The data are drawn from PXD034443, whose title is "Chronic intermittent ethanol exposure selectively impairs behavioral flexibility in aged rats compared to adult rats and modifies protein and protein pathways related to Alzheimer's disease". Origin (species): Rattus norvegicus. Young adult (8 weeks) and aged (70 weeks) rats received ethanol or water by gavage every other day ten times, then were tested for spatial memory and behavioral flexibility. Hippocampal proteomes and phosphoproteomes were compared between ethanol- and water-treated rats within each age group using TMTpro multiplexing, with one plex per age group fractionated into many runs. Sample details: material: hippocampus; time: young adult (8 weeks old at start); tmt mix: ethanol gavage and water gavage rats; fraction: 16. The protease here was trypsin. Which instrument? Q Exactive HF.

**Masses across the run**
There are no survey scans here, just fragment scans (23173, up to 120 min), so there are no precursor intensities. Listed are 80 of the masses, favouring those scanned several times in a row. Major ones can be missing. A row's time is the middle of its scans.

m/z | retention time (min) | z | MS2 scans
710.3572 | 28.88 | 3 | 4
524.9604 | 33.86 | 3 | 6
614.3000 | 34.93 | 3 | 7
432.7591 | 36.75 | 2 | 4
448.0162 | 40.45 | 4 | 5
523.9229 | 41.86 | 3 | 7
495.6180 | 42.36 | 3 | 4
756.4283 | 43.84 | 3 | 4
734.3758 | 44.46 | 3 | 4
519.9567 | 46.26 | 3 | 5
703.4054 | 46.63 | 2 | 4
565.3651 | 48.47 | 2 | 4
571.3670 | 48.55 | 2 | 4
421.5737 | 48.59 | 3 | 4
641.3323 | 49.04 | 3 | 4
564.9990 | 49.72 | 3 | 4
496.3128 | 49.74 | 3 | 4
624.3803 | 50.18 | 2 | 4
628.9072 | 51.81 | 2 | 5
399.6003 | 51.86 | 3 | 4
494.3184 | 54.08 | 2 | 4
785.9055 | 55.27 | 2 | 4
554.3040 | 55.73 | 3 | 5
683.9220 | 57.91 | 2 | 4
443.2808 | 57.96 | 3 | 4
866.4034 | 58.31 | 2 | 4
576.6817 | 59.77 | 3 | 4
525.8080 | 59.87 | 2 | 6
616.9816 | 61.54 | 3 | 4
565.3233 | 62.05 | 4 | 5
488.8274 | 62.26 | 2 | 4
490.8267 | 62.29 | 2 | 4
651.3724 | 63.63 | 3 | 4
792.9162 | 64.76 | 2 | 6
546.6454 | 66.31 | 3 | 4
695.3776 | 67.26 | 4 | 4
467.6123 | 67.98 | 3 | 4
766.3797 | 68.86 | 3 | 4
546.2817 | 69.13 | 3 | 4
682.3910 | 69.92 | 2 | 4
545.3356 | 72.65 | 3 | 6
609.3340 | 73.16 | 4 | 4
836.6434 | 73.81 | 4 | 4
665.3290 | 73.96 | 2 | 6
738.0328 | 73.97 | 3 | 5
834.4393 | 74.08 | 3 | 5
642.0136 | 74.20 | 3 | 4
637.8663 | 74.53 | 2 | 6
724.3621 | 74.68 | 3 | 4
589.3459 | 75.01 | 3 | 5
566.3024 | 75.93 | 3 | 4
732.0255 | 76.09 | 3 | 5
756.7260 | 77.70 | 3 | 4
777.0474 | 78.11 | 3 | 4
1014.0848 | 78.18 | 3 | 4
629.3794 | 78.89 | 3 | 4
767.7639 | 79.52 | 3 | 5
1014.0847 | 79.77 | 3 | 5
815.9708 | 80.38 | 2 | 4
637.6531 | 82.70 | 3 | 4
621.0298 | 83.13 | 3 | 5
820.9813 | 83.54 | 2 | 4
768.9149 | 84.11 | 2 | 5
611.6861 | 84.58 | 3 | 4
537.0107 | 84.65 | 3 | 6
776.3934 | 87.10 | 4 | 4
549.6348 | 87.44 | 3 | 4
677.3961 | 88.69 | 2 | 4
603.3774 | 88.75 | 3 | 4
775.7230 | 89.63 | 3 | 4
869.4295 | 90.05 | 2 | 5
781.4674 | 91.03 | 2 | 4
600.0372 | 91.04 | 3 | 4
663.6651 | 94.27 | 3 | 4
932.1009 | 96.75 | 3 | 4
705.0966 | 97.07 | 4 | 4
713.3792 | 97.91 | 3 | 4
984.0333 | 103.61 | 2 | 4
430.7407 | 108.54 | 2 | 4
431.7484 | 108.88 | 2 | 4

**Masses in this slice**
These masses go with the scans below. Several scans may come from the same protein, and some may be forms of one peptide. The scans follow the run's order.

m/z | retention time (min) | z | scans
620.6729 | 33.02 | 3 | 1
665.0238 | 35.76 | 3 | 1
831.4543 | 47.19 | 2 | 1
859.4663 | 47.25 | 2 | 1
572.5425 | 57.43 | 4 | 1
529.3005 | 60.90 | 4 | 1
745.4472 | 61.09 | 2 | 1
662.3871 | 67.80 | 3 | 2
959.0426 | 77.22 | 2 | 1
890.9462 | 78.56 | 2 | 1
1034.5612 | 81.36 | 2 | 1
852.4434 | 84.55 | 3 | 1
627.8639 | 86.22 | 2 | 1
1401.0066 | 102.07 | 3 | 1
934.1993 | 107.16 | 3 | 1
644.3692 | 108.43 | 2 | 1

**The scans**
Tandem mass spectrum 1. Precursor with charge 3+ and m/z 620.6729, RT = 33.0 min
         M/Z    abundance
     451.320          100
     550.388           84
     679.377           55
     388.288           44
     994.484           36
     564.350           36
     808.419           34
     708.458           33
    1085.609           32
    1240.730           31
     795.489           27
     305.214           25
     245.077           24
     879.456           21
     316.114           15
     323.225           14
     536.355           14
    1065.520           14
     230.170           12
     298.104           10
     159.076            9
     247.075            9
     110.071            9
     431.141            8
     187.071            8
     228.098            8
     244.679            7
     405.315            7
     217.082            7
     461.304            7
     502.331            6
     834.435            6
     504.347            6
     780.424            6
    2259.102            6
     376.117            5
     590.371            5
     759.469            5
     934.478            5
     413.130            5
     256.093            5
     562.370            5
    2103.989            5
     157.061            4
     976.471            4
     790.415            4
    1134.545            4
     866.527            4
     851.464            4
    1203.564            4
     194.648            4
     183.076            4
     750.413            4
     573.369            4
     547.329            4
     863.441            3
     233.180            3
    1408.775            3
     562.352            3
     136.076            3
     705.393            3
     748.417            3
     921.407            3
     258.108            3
Proposed sequence: K(tmtpro)MDEADASSAVK(tmtpro) - 98%
Peak assignments: 159.076 = int(AS) | 187.071 = int(AD) | 217.082 = int(DE-28) | 245.077 = int(DE) | 247.075 = int(MD) | 258.108 = int(ADA) | 298.104 = int(DEA-18) | 305.214 = tag ion | 316.114 = int(DEA) | 376.117 = int(MDE) | 405.315 = a1 | 431.141 = int(DEAD) | 451.320 = y1 | 536.355 = a2 | 547.329 = b2-17 | 550.388 = y2 | 564.350 = b2 | 679.377 = b3 | 708.458 = y4 | 780.424 = a4 | 790.415 = b4-18 | 795.489 = y5 | 808.419 = b4 | 851.464 = a5 | 866.527 = y6 | 879.456 = b5 | 976.471 = b6-18 | 994.484 = b6 | 1065.520 = b7 | 1134.545 = b8-18

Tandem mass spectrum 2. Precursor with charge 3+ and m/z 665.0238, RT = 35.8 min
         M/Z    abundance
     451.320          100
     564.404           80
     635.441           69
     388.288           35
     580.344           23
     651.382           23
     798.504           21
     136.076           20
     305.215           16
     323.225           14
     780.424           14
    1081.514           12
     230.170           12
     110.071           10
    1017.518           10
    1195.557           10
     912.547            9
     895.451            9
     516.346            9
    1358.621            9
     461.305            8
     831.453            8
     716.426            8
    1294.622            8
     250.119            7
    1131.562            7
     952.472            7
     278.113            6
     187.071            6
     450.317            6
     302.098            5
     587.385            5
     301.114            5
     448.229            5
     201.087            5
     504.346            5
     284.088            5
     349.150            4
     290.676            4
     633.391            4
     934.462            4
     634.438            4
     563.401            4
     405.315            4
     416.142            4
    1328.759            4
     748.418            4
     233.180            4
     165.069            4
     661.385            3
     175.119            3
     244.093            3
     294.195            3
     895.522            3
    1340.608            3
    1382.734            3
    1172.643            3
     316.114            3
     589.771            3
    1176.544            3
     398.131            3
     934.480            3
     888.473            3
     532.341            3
Proposed sequence: M(ox)K(tmtpro)AEDGENYAIK(tmtpro) - 99%
Peak assignments: 136.076 = Y immonium | 187.071 = int(GE) | 201.087 = int(AE) | 244.093 = int(EN) | 250.119 = int(NY-28) | 278.113 = int(NY) | 284.088 = int(EDG-18) | 290.676 = b2(2+) | 301.114 = int(GEN) | 302.098 = int(EDG) | 305.215 = tag ion | 316.114 = int(AED) | 349.150 = int(NYA) | 416.142 = int(DGEN) | 448.229 = b5(2+) | 451.320 = y1 | 504.346 = int(K(tmtpro)A) | 516.346 = b2-64 | 564.404 = y2 | 580.344 = b2 | 587.385 = b3-64 | 589.771 = b8-17(2+) | 633.391 = int(K(tmtpro)AE) | 635.441 = y3 | 651.382 = b3 | 716.426 = b4-64 | 748.418 = int(K(tmtpro)AED) | 780.424 = b4 | 798.504 = y4 | 831.453 = b5-64 | 888.473 = b6-64 | 895.451 = b5 | 895.522 = y5-17 | 912.547 = y5 | 934.462 = b6-18 | 952.472 = b6 | 1017.518 = b7-64 | 1081.514 = b7 | 1131.562 = b8-64 | 1195.557 = b8 | 1294.622 = b9-64 | 1340.608 = b9-18 | 1358.621 = b9

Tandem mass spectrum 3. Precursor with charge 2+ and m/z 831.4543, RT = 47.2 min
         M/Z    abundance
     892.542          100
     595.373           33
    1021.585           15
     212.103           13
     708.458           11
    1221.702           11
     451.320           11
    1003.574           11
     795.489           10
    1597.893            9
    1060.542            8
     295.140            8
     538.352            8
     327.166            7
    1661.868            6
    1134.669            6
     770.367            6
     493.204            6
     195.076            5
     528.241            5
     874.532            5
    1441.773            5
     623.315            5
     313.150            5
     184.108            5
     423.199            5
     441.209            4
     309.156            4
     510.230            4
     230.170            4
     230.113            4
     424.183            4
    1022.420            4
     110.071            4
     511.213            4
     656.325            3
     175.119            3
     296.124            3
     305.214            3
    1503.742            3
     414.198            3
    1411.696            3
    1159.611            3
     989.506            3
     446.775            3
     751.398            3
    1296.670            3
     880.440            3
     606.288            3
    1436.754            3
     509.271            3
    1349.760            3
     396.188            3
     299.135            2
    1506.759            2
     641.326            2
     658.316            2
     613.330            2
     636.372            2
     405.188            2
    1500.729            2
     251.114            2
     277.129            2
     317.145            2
Proposed sequence: NPTQSLEPSIGSK(tmtpro) - 99%
Peak assignments: 184.108 = a2 | 195.076 = b2-17 | 212.103 = b2 | 230.113 = int(TQ) | 295.140 = b3-18 | 296.124 = b3-17 | 299.135 = int(TQS-18) | 305.214 = tag ion | 309.156 = int(PTQ-18) | 313.150 = b3 | 317.145 = int(TQS) | 327.166 = int(PTQ) | 414.198 = int(PTQS) | 423.199 = b4-18 | 424.183 = b4-17 | 441.209 = b4 | 446.775 = y6(2+) | 451.320 = y1 | 510.230 = b5-18 | 511.213 = b5-17 | 528.241 = b5 | 538.352 = y2 | 595.373 = y3 | 613.330 = a6 | 623.315 = b6-18 | 641.326 = b6 | 656.325 = int(PTQSLE) | 708.458 = y4 | 770.367 = b7 | 795.489 = y5 | 874.532 = y6-18 | 892.542 = y6 | 1003.574 = y7-18 | 1021.585 = y7 | 1134.669 = y8 | 1221.702 = y9 | 1349.760 = y10

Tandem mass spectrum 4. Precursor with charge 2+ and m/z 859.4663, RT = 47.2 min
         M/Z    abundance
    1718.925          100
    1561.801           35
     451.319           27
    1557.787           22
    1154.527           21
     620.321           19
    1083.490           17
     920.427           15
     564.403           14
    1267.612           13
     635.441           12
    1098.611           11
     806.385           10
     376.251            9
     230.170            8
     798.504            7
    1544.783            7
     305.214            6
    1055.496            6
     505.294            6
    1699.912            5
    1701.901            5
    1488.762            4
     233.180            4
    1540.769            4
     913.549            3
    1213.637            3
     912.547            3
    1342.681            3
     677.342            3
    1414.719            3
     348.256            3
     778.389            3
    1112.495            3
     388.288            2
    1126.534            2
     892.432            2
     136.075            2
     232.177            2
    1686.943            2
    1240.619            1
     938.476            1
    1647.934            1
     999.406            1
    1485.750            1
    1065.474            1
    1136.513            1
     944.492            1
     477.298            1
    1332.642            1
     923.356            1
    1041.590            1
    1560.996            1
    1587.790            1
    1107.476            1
Relative to scan 2, this peptide measures about 275.13 Da lighter. Recurring here: scan 2's y1, y2, y3, y4 and y5. Shifted by that mass: that scan's b3 to 376.251 (b1 here), b4 to 505.294 (b2 here), b5 to 620.321 (b3 here), b6 to 677.342 (b4 here), b7 to 806.385 (b5 here).
Proposed sequence: (tmtpro)-AEDGENYAIK(tmtpro) - 99%
Peak assignments: 136.075 = Y immonium | 305.214 = tag ion | 348.256 = a1 | 376.251 = b1 | 451.319 = y1 | 477.298 = a2 | 505.294 = b2 | 564.403 = y2 | 620.321 = b3 | 635.441 = y3 | 677.342 = b4 | 778.389 = a5 | 798.504 = y4 | 806.385 = b5 | 892.432 = a6 | 912.547 = y5 | 913.549 = y5 isotope | 920.427 = b6 | 1041.590 = y6 | 1055.496 = a7 | 1065.474 = b7-18 | 1083.490 = b7 | 1098.611 = y7 | 1126.534 = a8 | 1136.513 = b8-18 | 1154.527 = b8 | 1213.637 = y8 | 1267.612 = b9 | 1342.681 = y9

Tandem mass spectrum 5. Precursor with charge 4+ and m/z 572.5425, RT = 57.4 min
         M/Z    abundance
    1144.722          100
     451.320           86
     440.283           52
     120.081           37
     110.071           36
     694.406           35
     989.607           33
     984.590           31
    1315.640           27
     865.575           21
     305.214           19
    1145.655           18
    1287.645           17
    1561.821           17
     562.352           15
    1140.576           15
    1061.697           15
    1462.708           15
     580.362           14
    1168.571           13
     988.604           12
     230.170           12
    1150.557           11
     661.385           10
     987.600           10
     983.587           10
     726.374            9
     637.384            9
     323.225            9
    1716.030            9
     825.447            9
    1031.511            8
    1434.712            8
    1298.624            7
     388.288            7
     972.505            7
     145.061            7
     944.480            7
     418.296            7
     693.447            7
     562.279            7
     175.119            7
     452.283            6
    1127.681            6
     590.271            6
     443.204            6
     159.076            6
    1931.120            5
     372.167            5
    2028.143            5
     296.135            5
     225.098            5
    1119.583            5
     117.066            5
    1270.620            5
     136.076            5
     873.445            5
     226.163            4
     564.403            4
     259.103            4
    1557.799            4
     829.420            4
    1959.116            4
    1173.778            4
Proposed sequence: (tmtpro)-SGNYFASHFFMGGEK(tmtpro) - 99%
Peak assignments: 110.071 = H immonium | 120.081 = F immonium | 136.076 = Y immonium | 226.163 = y1(2+) | 296.135 = int(ASH) | 305.214 = tag ion | 372.167 = int(SHF) | 443.204 = int(FASH) | 451.320 = y1 | 562.352 = y2-18 | 580.362 = y2 | 637.384 = y3 | 694.406 = y4 | 726.374 = b4 | 825.447 = y5 | 873.445 = b5 | 944.480 = b6 | 1031.511 = b7 | 1119.583 = y7 | 1140.576 = a8 | 1150.557 = b8-18 | 1168.571 = b8 | 1287.645 = a9 | 1298.624 = b9-17 | 1315.640 = b9 | 1434.712 = a10 | 1462.708 = b10

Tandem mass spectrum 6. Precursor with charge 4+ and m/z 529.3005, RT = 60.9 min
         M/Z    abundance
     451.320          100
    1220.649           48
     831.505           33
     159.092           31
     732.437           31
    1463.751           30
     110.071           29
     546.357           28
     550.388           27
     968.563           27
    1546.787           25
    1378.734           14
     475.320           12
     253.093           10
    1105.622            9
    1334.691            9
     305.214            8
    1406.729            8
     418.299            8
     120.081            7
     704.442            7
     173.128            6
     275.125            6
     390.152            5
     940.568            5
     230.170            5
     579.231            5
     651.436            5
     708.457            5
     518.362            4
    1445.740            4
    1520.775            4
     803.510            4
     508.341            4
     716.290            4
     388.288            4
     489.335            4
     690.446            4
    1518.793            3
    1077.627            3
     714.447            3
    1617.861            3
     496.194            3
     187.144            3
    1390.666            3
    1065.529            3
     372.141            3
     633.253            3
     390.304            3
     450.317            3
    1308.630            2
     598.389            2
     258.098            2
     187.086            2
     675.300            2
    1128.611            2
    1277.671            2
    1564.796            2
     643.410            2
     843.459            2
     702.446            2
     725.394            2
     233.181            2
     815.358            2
Proposed sequence: (tmtpro)-IGAWVHHDWGTVK(tmtpro) - 99%
Peak assignments: 110.071 = H immonium | 159.092 = W immonium | 253.093 = int(HD) | 275.125 = int(HH) | 305.214 = tag ion | 390.152 = int(HHD) | 390.304 = a1 | 418.299 = b1 | 451.320 = y1 | 475.320 = b2 | 496.194 = int(HDWG) | 518.362 = a3 | 546.357 = b3 | 550.388 = y2 | 651.436 = y3 | 690.446 = y4-18 | 704.442 = a4 | 708.457 = y4 | 732.437 = b4 | 803.510 = a5 | 831.505 = b5 | 940.568 = a6 | 968.563 = b6 | 1077.627 = a7 | 1105.622 = b7 | 1128.611 = y7-18 | 1220.649 = b8 | 1378.734 = a9 | 1406.729 = b9 | 1445.740 = b10-18 | 1463.751 = b10 | 1546.787 = b11-18 | 1564.796 = b11

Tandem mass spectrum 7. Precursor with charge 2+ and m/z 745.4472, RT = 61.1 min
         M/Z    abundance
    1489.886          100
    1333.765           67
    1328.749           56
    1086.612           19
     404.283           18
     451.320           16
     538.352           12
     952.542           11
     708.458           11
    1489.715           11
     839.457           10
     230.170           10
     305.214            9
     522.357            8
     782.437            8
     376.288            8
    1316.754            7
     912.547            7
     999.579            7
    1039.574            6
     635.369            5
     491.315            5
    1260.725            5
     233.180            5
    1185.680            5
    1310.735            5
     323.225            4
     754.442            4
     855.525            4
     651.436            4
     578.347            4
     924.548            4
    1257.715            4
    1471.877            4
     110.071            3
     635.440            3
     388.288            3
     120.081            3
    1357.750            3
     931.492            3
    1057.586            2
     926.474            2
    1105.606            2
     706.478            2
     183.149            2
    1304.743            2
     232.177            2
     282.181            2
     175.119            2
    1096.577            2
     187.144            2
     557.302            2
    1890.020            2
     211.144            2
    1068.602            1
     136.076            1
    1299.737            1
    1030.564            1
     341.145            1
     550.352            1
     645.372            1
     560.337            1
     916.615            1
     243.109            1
Proposed sequence: (tmtpro)-VSSGFGLSK(tmtpro) - 99%
Peak assignments: 120.081 = F immonium | 305.214 = tag ion | 376.288 = a1 | 404.283 = b1 | 451.320 = y1 | 491.315 = b2 | 538.352 = y2 | 550.352 = a3 | 560.337 = b3-18 | 578.347 = b3 | 635.369 = b4 | 651.436 = y3 | 708.458 = y4 | 754.442 = a5 | 782.437 = b5 | 839.457 = b6 | 855.525 = y5 | 912.547 = y6 | 924.548 = a7 | 952.542 = b7 | 999.579 = y7 | 1039.574 = b8 | 1068.602 = y8-18 | 1086.612 = y8 | 1489.886 = precursor

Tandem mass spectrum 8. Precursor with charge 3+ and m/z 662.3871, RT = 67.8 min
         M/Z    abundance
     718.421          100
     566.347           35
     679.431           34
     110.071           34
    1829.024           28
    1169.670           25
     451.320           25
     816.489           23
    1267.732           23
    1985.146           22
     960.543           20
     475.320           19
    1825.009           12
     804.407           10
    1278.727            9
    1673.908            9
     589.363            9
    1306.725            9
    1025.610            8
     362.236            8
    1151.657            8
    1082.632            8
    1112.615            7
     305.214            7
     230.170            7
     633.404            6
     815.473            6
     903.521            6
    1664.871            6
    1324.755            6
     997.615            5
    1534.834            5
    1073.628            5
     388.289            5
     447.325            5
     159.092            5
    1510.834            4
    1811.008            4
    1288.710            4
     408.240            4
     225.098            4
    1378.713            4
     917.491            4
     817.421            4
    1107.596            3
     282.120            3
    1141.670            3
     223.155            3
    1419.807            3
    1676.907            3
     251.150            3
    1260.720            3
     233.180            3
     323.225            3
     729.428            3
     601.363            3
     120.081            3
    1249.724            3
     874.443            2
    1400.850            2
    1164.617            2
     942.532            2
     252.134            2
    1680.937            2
Proposed sequence: (tmtpro)-GLWGPPIGSHLDK(tmtpro) - 99%
Peak assignments: 110.071 = H immonium | 159.092 = W immonium | 223.155 = int(HL-28) | 225.098 = int(SH) | 251.150 = int(HL) | 252.134 = int(GPP) | 282.120 = int(GSH) | 305.214 = tag ion | 362.236 = b1 | 447.325 = a2 | 451.320 = y1 | 475.320 = b2 | 566.347 = y2 | 633.404 = a3 | 679.431 = y3 | 718.421 = b4 | 815.473 = b5 | 816.489 = y4 | 903.521 = y5 | 942.532 = y6-18 | 960.543 = y6 | 997.615 = a7 | 1025.610 = b7 | 1073.628 = y7 | 1082.632 = b8 | 1141.670 = a9 | 1151.657 = b9-18 | 1169.670 = b9 | 1249.724 = y9-18 | 1267.732 = y9 | 1278.727 = a10 | 1288.710 = b10-18 | 1306.725 = b10 | 1324.755 = y10 | 1419.807 = b11 | 1510.834 = y11 | 1534.834 = b12 | 1985.146 = precursor

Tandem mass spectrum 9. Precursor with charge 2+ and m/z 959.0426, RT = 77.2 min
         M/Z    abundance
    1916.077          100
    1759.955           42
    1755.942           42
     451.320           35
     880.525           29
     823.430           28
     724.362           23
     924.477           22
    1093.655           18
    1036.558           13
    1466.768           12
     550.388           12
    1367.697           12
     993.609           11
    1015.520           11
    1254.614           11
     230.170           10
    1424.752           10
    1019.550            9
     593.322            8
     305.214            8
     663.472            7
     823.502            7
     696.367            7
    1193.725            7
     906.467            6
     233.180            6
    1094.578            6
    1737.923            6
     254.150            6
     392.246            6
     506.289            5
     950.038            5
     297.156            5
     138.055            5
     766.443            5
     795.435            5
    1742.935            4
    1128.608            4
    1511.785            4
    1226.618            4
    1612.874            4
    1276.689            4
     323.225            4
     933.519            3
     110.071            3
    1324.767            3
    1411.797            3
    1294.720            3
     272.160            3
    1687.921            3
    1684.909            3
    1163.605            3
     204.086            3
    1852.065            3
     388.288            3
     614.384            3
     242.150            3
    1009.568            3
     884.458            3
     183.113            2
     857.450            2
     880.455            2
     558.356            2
Proposed sequence: (tmtpro)-SNSMVTLGC(cam)LVK(tmtpro) - 99%
Peak assignments: 254.150 = int(TLG-18) | 272.160 = int(TLG) | 305.214 = tag ion | 392.246 = b1 | 451.320 = y1 | 506.289 = b2 | 550.388 = y2 | 593.322 = b3 | 663.472 = y3 | 696.367 = a4 | 724.362 = b4 | 795.435 = a5 | 823.430 = b5 | 823.502 = y4 | 880.525 = y5 | 906.467 = b6-18 | 924.477 = b6 | 950.038 = precursor-18(2+) | 993.609 = y6 | 1019.550 = b7-18 | 1094.578 = b8 | 1193.725 = y8 | 1226.618 = a9 | 1254.614 = b9 | 1324.767 = y9 | 1367.697 = b10 | 1411.797 = y10 | 1466.768 = b11

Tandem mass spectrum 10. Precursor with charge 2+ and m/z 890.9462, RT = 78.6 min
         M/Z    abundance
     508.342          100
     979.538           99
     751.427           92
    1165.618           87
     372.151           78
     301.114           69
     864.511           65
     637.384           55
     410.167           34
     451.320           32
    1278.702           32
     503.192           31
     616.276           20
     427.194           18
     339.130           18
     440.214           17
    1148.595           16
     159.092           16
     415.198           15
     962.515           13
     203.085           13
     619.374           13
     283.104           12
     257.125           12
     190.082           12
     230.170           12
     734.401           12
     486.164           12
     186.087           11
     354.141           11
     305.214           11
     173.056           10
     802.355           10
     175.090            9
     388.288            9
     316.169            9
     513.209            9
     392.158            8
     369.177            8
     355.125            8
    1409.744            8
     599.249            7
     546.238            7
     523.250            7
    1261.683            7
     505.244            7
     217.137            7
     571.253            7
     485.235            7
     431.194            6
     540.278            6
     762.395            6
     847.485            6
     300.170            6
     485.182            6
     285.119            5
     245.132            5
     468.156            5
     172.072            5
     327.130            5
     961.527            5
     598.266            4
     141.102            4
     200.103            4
Proposed sequence: DGQAMLWDLNEGK(tmtpro) - 99%
Peak assignments: 159.092 = W immonium | 173.056 = b2 | 175.090 = int(AM-28) | 186.087 = int(GQ) | 200.103 = int(QA) | 203.085 = int(AM) | 217.137 = int(ML-28) | 245.132 = int(ML) | 257.125 = int(GQA) | 283.104 = b3-18 | 300.170 = int(LW) | 301.114 = b3 | 305.214 = tag ion | 316.169 = int(AML) | 354.141 = b4-18 | 355.125 = b4-17 | 372.151 = b4 | 415.198 = int(LWD) | 451.320 = y1 | 485.182 = b5-18 | 486.164 = b5-17 | 503.192 = b5 | 508.342 = y2 | 546.238 = int(MLWD) | 598.266 = b6-18 | 599.249 = b6-17 | 616.276 = b6 | 619.374 = y3-18 | 637.384 = y3 | 734.401 = y4-17 | 751.427 = y4 | 802.355 = b7 | 847.485 = y5-17 | 864.511 = y5 | 961.527 = y6-18 | 962.515 = y6-17 | 979.538 = y6 | 1148.595 = y7-17 | 1165.618 = y7 | 1261.683 = y8-17 | 1278.702 = y8 | 1409.744 = y9

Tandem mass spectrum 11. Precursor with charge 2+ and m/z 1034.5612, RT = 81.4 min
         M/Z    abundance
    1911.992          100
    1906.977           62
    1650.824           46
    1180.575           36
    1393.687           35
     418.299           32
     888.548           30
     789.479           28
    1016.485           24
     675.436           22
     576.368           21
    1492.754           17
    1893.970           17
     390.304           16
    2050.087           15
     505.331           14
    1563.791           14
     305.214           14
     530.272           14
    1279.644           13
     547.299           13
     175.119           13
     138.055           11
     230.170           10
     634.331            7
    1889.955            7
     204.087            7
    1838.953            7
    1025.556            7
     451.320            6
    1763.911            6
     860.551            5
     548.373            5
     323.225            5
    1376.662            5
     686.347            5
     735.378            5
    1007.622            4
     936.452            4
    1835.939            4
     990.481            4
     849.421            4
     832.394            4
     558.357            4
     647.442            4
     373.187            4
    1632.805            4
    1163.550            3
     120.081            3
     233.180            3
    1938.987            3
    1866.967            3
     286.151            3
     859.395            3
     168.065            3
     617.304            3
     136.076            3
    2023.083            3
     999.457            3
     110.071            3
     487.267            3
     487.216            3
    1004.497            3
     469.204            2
Proposed sequence: (tmtpro)-ISAVNVFPSNTSPFQR - 99%
Peak assignments: 120.081 = F immonium | 175.119 = y1 | 286.151 = y2-17 | 305.214 = tag ion | 373.187 = int(PFQ) | 390.304 = a1 | 418.299 = b1 | 487.216 = int(PSNTS) | 505.331 = b2 | 530.272 = y4-17 | 547.299 = y4 | 548.373 = a3 | 558.357 = b3-18 | 576.368 = b3 | 617.304 = y5-17 | 634.331 = y5 | 647.442 = a4 | 675.436 = b4 | 735.378 = y6 | 789.479 = b5 | 832.394 = y7-17 | 849.421 = y7 | 860.551 = a6 | 888.548 = b6 | 936.452 = y8 | 1016.485 = y9-17 | 1025.556 = precursor-18(2+) | 1163.550 = y10-17 | 1180.575 = y10 | 1279.644 = y11 | 1376.662 = y12-17 | 1393.687 = y12 | 1492.754 = y13 | 1563.791 = y14 | 1632.805 = y15-18 | 1650.824 = y15

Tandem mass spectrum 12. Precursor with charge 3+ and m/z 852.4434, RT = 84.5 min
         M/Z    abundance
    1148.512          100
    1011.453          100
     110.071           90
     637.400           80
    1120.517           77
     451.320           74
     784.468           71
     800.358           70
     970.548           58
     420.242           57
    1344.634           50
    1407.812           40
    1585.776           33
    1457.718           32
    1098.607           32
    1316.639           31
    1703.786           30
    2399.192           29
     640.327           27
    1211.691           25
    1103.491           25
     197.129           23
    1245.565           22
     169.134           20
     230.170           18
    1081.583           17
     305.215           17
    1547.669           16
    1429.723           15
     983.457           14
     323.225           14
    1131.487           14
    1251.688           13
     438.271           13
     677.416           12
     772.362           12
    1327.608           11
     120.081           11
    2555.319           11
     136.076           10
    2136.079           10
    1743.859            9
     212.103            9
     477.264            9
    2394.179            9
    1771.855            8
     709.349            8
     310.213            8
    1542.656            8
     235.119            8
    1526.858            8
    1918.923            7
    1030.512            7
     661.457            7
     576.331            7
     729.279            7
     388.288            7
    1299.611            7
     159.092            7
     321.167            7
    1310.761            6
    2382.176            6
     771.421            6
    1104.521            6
Proposed sequence: (tmtpro)-N(deam)GYC(cam)PNHPVIQWFWK(tmtpro) - 99%
Peak assignments: 110.071 = H immonium | 120.081 = F immonium | 136.076 = Y immonium | 159.092 = W immonium | 169.134 = int(PV-28) | 197.129 = int(PV) | 212.103 = int(PN) | 235.119 = int(HP) | 305.215 = tag ion | 310.213 = int(PVI) | 420.242 = b1 | 438.271 = int(PVIQ) | 451.320 = y1 | 477.264 = b2 | 637.400 = y2 | 640.327 = b3 | 771.421 = int(PVIQWF) | 772.362 = a4 | 784.468 = y3 | 800.358 = b4 | 970.548 = y4 | 983.457 = a6 | 1011.453 = b6 | 1081.583 = y5-17 | 1098.607 = y5 | 1120.517 = a7 | 1131.487 = b7-17 | 1148.512 = b7 | 1211.691 = y6 | 1245.565 = b8 | 1310.761 = y7 | 1316.639 = a9 | 1327.608 = b9-17 | 1344.634 = b9 | 1407.812 = y8 | 1429.723 = a10 | 1457.718 = b10 | 1585.776 = b11 | 1743.859 = a12 | 1771.855 = b12 | 1918.923 = b13 | 2136.079 = y14 | 2555.319 = precursor

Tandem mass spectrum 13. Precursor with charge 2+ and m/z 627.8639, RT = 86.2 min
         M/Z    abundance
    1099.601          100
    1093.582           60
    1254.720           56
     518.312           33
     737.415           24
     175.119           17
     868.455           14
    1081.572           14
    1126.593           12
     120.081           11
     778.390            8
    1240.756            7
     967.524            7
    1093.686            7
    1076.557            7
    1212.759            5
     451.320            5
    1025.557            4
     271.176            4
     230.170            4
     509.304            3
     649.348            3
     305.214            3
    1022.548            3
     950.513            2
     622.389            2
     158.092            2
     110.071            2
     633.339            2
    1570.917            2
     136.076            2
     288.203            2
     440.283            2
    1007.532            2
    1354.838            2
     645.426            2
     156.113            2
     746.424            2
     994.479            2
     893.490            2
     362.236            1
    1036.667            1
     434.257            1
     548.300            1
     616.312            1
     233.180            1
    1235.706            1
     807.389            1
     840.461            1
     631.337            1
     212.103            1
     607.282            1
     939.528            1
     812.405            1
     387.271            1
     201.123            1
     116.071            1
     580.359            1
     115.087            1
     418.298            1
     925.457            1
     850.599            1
Proposed sequence: (tmtpro)-GFLDMVIR - 99%
Peak assignments: 120.081 = F immonium | 158.092 = y1-17 | 175.119 = y1 | 271.176 = y2-17 | 288.203 = y2 | 305.214 = tag ion | 362.236 = b1 | 387.271 = y3 | 509.304 = b2 | 518.312 = y4 | 616.312 = y5-17 | 622.389 = b3 | 633.339 = y5 | 737.415 = b4 | 746.424 = y6 | 840.461 = a5 | 868.455 = b5 | 893.490 = y7 | 939.528 = a6 | 967.524 = b6 | 1254.720 = precursor

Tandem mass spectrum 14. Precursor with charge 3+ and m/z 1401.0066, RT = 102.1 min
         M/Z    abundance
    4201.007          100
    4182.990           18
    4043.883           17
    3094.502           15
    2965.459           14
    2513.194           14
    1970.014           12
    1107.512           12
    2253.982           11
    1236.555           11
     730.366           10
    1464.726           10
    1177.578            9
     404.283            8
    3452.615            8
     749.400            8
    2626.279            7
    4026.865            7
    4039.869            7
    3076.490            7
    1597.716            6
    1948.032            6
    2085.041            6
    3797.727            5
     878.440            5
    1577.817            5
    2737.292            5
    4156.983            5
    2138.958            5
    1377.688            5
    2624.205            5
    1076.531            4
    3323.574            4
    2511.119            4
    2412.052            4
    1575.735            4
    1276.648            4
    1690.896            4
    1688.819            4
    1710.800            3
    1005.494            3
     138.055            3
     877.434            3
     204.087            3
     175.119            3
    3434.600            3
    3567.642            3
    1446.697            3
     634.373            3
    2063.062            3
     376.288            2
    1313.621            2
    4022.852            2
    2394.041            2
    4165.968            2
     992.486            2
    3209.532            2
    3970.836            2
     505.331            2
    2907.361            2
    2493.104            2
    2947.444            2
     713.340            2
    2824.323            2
Proposed sequence: (tmtpro)-VTEDENDEPIEIPSEDDGTVLLSTVTAQFPGAC(cam)GLR with a sodium ion in place of a proton (+21.982 Da) (unlocalised) - 90%
Peak assignments: 175.119 = y1 | 376.288 = a1 | 404.283 = b1 | 505.331 = b2 | 634.373 = b3 | 713.340 = y7-17 | 730.366 = y7 | 749.400 = b4 | 877.434 = y8 | 878.440 = b5 | 992.486 = b6 | 1005.494 = y9 | 1076.531 = y10 | 1107.512 = b7 | 1177.578 = y11 | 1236.555 = b8 | 1276.648 = y12 | 1377.688 = y13 | 1446.697 = b10 | 1464.726 = y14 | 1575.735 = b11 | 1577.817 = y15 | 1688.819 = b12 | 1690.896 = y16 | 1948.032 = y19 | 2063.062 = y20 | 2138.958 = b16 | 2253.982 = b17 | 2394.041 = b19-18 | 2412.052 = b19 | 2493.104 = b20-18 | 2511.119 = b20 | 2513.194 = y24 | 2624.205 = b21 | 2626.279 = y25 | 2737.292 = b22 | 2824.323 = b23 | 2907.361 = b24-18 | 2947.444 = y28-18 | 2965.459 = y28 | 3076.490 = y29-18 | 3094.502 = y29 | 3209.532 = y30 | 3323.574 = y31 | 3434.600 = y32-18 | 3452.615 = y32 | 3567.642 = y33 | 3797.727 = y35 | 4026.865 = b35 | 4201.007 = precursor

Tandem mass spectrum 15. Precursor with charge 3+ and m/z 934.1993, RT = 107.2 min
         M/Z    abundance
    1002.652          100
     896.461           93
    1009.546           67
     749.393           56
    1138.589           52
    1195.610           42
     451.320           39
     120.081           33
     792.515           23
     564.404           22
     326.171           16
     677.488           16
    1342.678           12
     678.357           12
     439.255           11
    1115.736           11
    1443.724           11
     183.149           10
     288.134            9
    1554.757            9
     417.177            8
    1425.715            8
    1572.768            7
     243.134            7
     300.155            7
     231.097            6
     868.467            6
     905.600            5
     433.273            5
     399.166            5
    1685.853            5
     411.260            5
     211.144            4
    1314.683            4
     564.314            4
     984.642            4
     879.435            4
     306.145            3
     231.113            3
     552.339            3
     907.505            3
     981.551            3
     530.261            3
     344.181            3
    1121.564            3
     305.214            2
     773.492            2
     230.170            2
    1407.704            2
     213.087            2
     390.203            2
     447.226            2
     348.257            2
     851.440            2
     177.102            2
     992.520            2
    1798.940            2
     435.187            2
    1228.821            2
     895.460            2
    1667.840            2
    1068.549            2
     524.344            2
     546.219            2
Proposed sequence: (tmtpro)-QMNAFLEGFTELLPIDLIK(tmtpro) - 99%
Peak assignments: 120.081 = F immonium | 183.149 = int(LP-28) | 211.144 = int(LP) | 213.087 = int(TE-18) | 231.097 = int(TE) | 243.134 = int(LE) | 288.134 = int(GFT-18) | 300.155 = int(LEG) | 305.214 = tag ion | 306.145 = int(GFT) | 326.171 = int(PID) | 344.181 = int(TEL) | 390.203 = int(FLE) | 433.273 = b1 | 435.187 = int(EGFT) | 439.255 = int(LPID) | 447.226 = int(FLEG) | 451.320 = y1 | 552.339 = int(PIDLI) | 564.314 = b2 | 564.404 = y2 | 677.488 = y3 | 678.357 = b3 | 749.393 = b4 | 792.515 = y4 | 868.467 = a5 | 879.435 = b5-17 | 896.461 = b5 | 905.600 = y5 | 981.551 = a6 | 984.642 = y6-18 | 992.520 = b6-17 | 1002.652 = y6 | 1009.546 = b6 | 1115.736 = y7 | 1121.564 = b7-17 | 1138.589 = b7 | 1195.610 = b8 | 1228.821 = y8 | 1314.683 = a9 | 1342.678 = b9 | 1425.715 = b10-18 | 1443.724 = b10 | 1554.757 = b11-18 | 1572.768 = b11 | 1667.840 = b12-18 | 1685.853 = b12 | 1798.940 = b13

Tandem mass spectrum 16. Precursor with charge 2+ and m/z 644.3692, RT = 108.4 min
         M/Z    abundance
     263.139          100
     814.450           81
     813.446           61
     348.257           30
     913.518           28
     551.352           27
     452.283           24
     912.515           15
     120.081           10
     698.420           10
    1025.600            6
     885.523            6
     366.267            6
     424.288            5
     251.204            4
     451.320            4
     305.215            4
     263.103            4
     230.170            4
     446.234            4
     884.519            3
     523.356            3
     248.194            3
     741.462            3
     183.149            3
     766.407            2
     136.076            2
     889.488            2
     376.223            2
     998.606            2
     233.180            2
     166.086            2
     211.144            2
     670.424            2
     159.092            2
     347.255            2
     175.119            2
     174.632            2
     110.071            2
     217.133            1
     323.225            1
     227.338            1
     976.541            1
Proposed sequence: (tmtpro)-FVFDVLPF - 99%
Peak assignments: 120.081 = F immonium | 166.086 = y1 | 183.149 = int(LP-28) | 211.144 = int(LP) | 263.103 = int(FD) | 263.139 = y2 | 305.215 = tag ion | 376.223 = y3 | 424.288 = a1 | 452.283 = b1 | 523.356 = a2 | 551.352 = b2 | 670.424 = a3 | 698.420 = b3 | 813.446 = b4 | 884.519 = a5 | 912.515 = b5 | 1025.600 = b6

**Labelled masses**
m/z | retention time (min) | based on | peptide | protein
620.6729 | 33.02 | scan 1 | K(tmtpro)MDEADASSAVK(tmtpro) | Tardbp
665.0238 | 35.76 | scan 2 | M(ox)K(tmtpro)AEDGENYAIK(tmtpro) | Tbca
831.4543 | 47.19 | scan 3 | NPTQSLEPSIGSK(tmtpro) | Fam171b
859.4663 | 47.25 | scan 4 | (tmtpro)-AEDGENYAIK(tmtpro) | Tbca
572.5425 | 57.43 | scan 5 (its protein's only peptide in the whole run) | (tmtpro)-SGNYFASHFFMGGEK(tmtpro) | Mgrn1 (rests on one peptide)
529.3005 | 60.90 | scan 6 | (tmtpro)-IGAWVHHDWGTVK(tmtpro) | Fam171b
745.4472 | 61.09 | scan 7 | (tmtpro)-VSSGFGLSK(tmtpro) | Wdfy3
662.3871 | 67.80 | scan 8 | (tmtpro)-GLWGPPIGSHLDK(tmtpro) | Wdfy3
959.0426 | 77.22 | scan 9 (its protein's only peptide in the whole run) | (tmtpro)-SNSMVTLGC(cam)LVK(tmtpro) | Igg-2a (or a close relative) (rests on one peptide)
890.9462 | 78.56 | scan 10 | DGQAMLWDLNEGK(tmtpro) | Rack1
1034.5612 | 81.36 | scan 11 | (tmtpro)-ISAVNVFPSNTSPFQR | Wdfy3
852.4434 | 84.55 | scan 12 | (tmtpro)-N(deam)GYC(cam)PNHPVIQWFWK(tmtpro) | Nedd4l
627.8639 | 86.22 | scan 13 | (tmtpro)-GFLDMVIR | Uap1l1
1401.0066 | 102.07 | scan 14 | (tmtpro)-VTEDENDEPIEIPSEDDGTVLLSTVTAQFPGAC(cam)GLR and a sodium ion in place of a proton (+21.982 Da), position not fixed by the fragments | Tardbp
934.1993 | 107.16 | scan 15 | (tmtpro)-QMNAFLEGFTELLPIDLIK(tmtpro) | Nedd4l
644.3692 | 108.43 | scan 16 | (tmtpro)-FVFDVLPF | Uap1l1

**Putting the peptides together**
- Scans 1 and 14: 2 peptides of TAR DNA-binding protein 43 (Tardbp, A0A8I6GLU8). These scans cover residues 7-42 and 84-95 of its 414 residues.
- Scans 2 and 4: 2 peptides of Tubulin-specific chaperone A (Tbca, Q6PEC1). These scans cover residues 40-51 of its 108 residues.
- Scans 3 and 6: 2 peptides of Family with sequence similarity 171, member B (Fam171b, D3ZTG3). These scans cover residues 294-306 and 476-488 of its 823 residues.
- Scans 7, 8 and 11: 3 peptides of WD repeat and FYVE domain-containing protein 3 (Wdfy3, A0A8I6A7K7). These scans cover residues 731-746, 2276-2284 and 2356-2368 of its 3525 residues.
- Scans 12 and 15: 2 peptides of HECT-type E3 ubiquitin transferase (Nedd4l, A0A0G2JUY1). These scans cover residues 1069-1087 and 1117-1131 of its 1221 residues.
- Scans 13 and 16: 2 peptides of UDP-N-acetylhexosamine pyrophosphorylase-like protein 1 (Uap1l1, B5DEH4). These scans cover residues 339-346 and 384-391 of its 507 residues.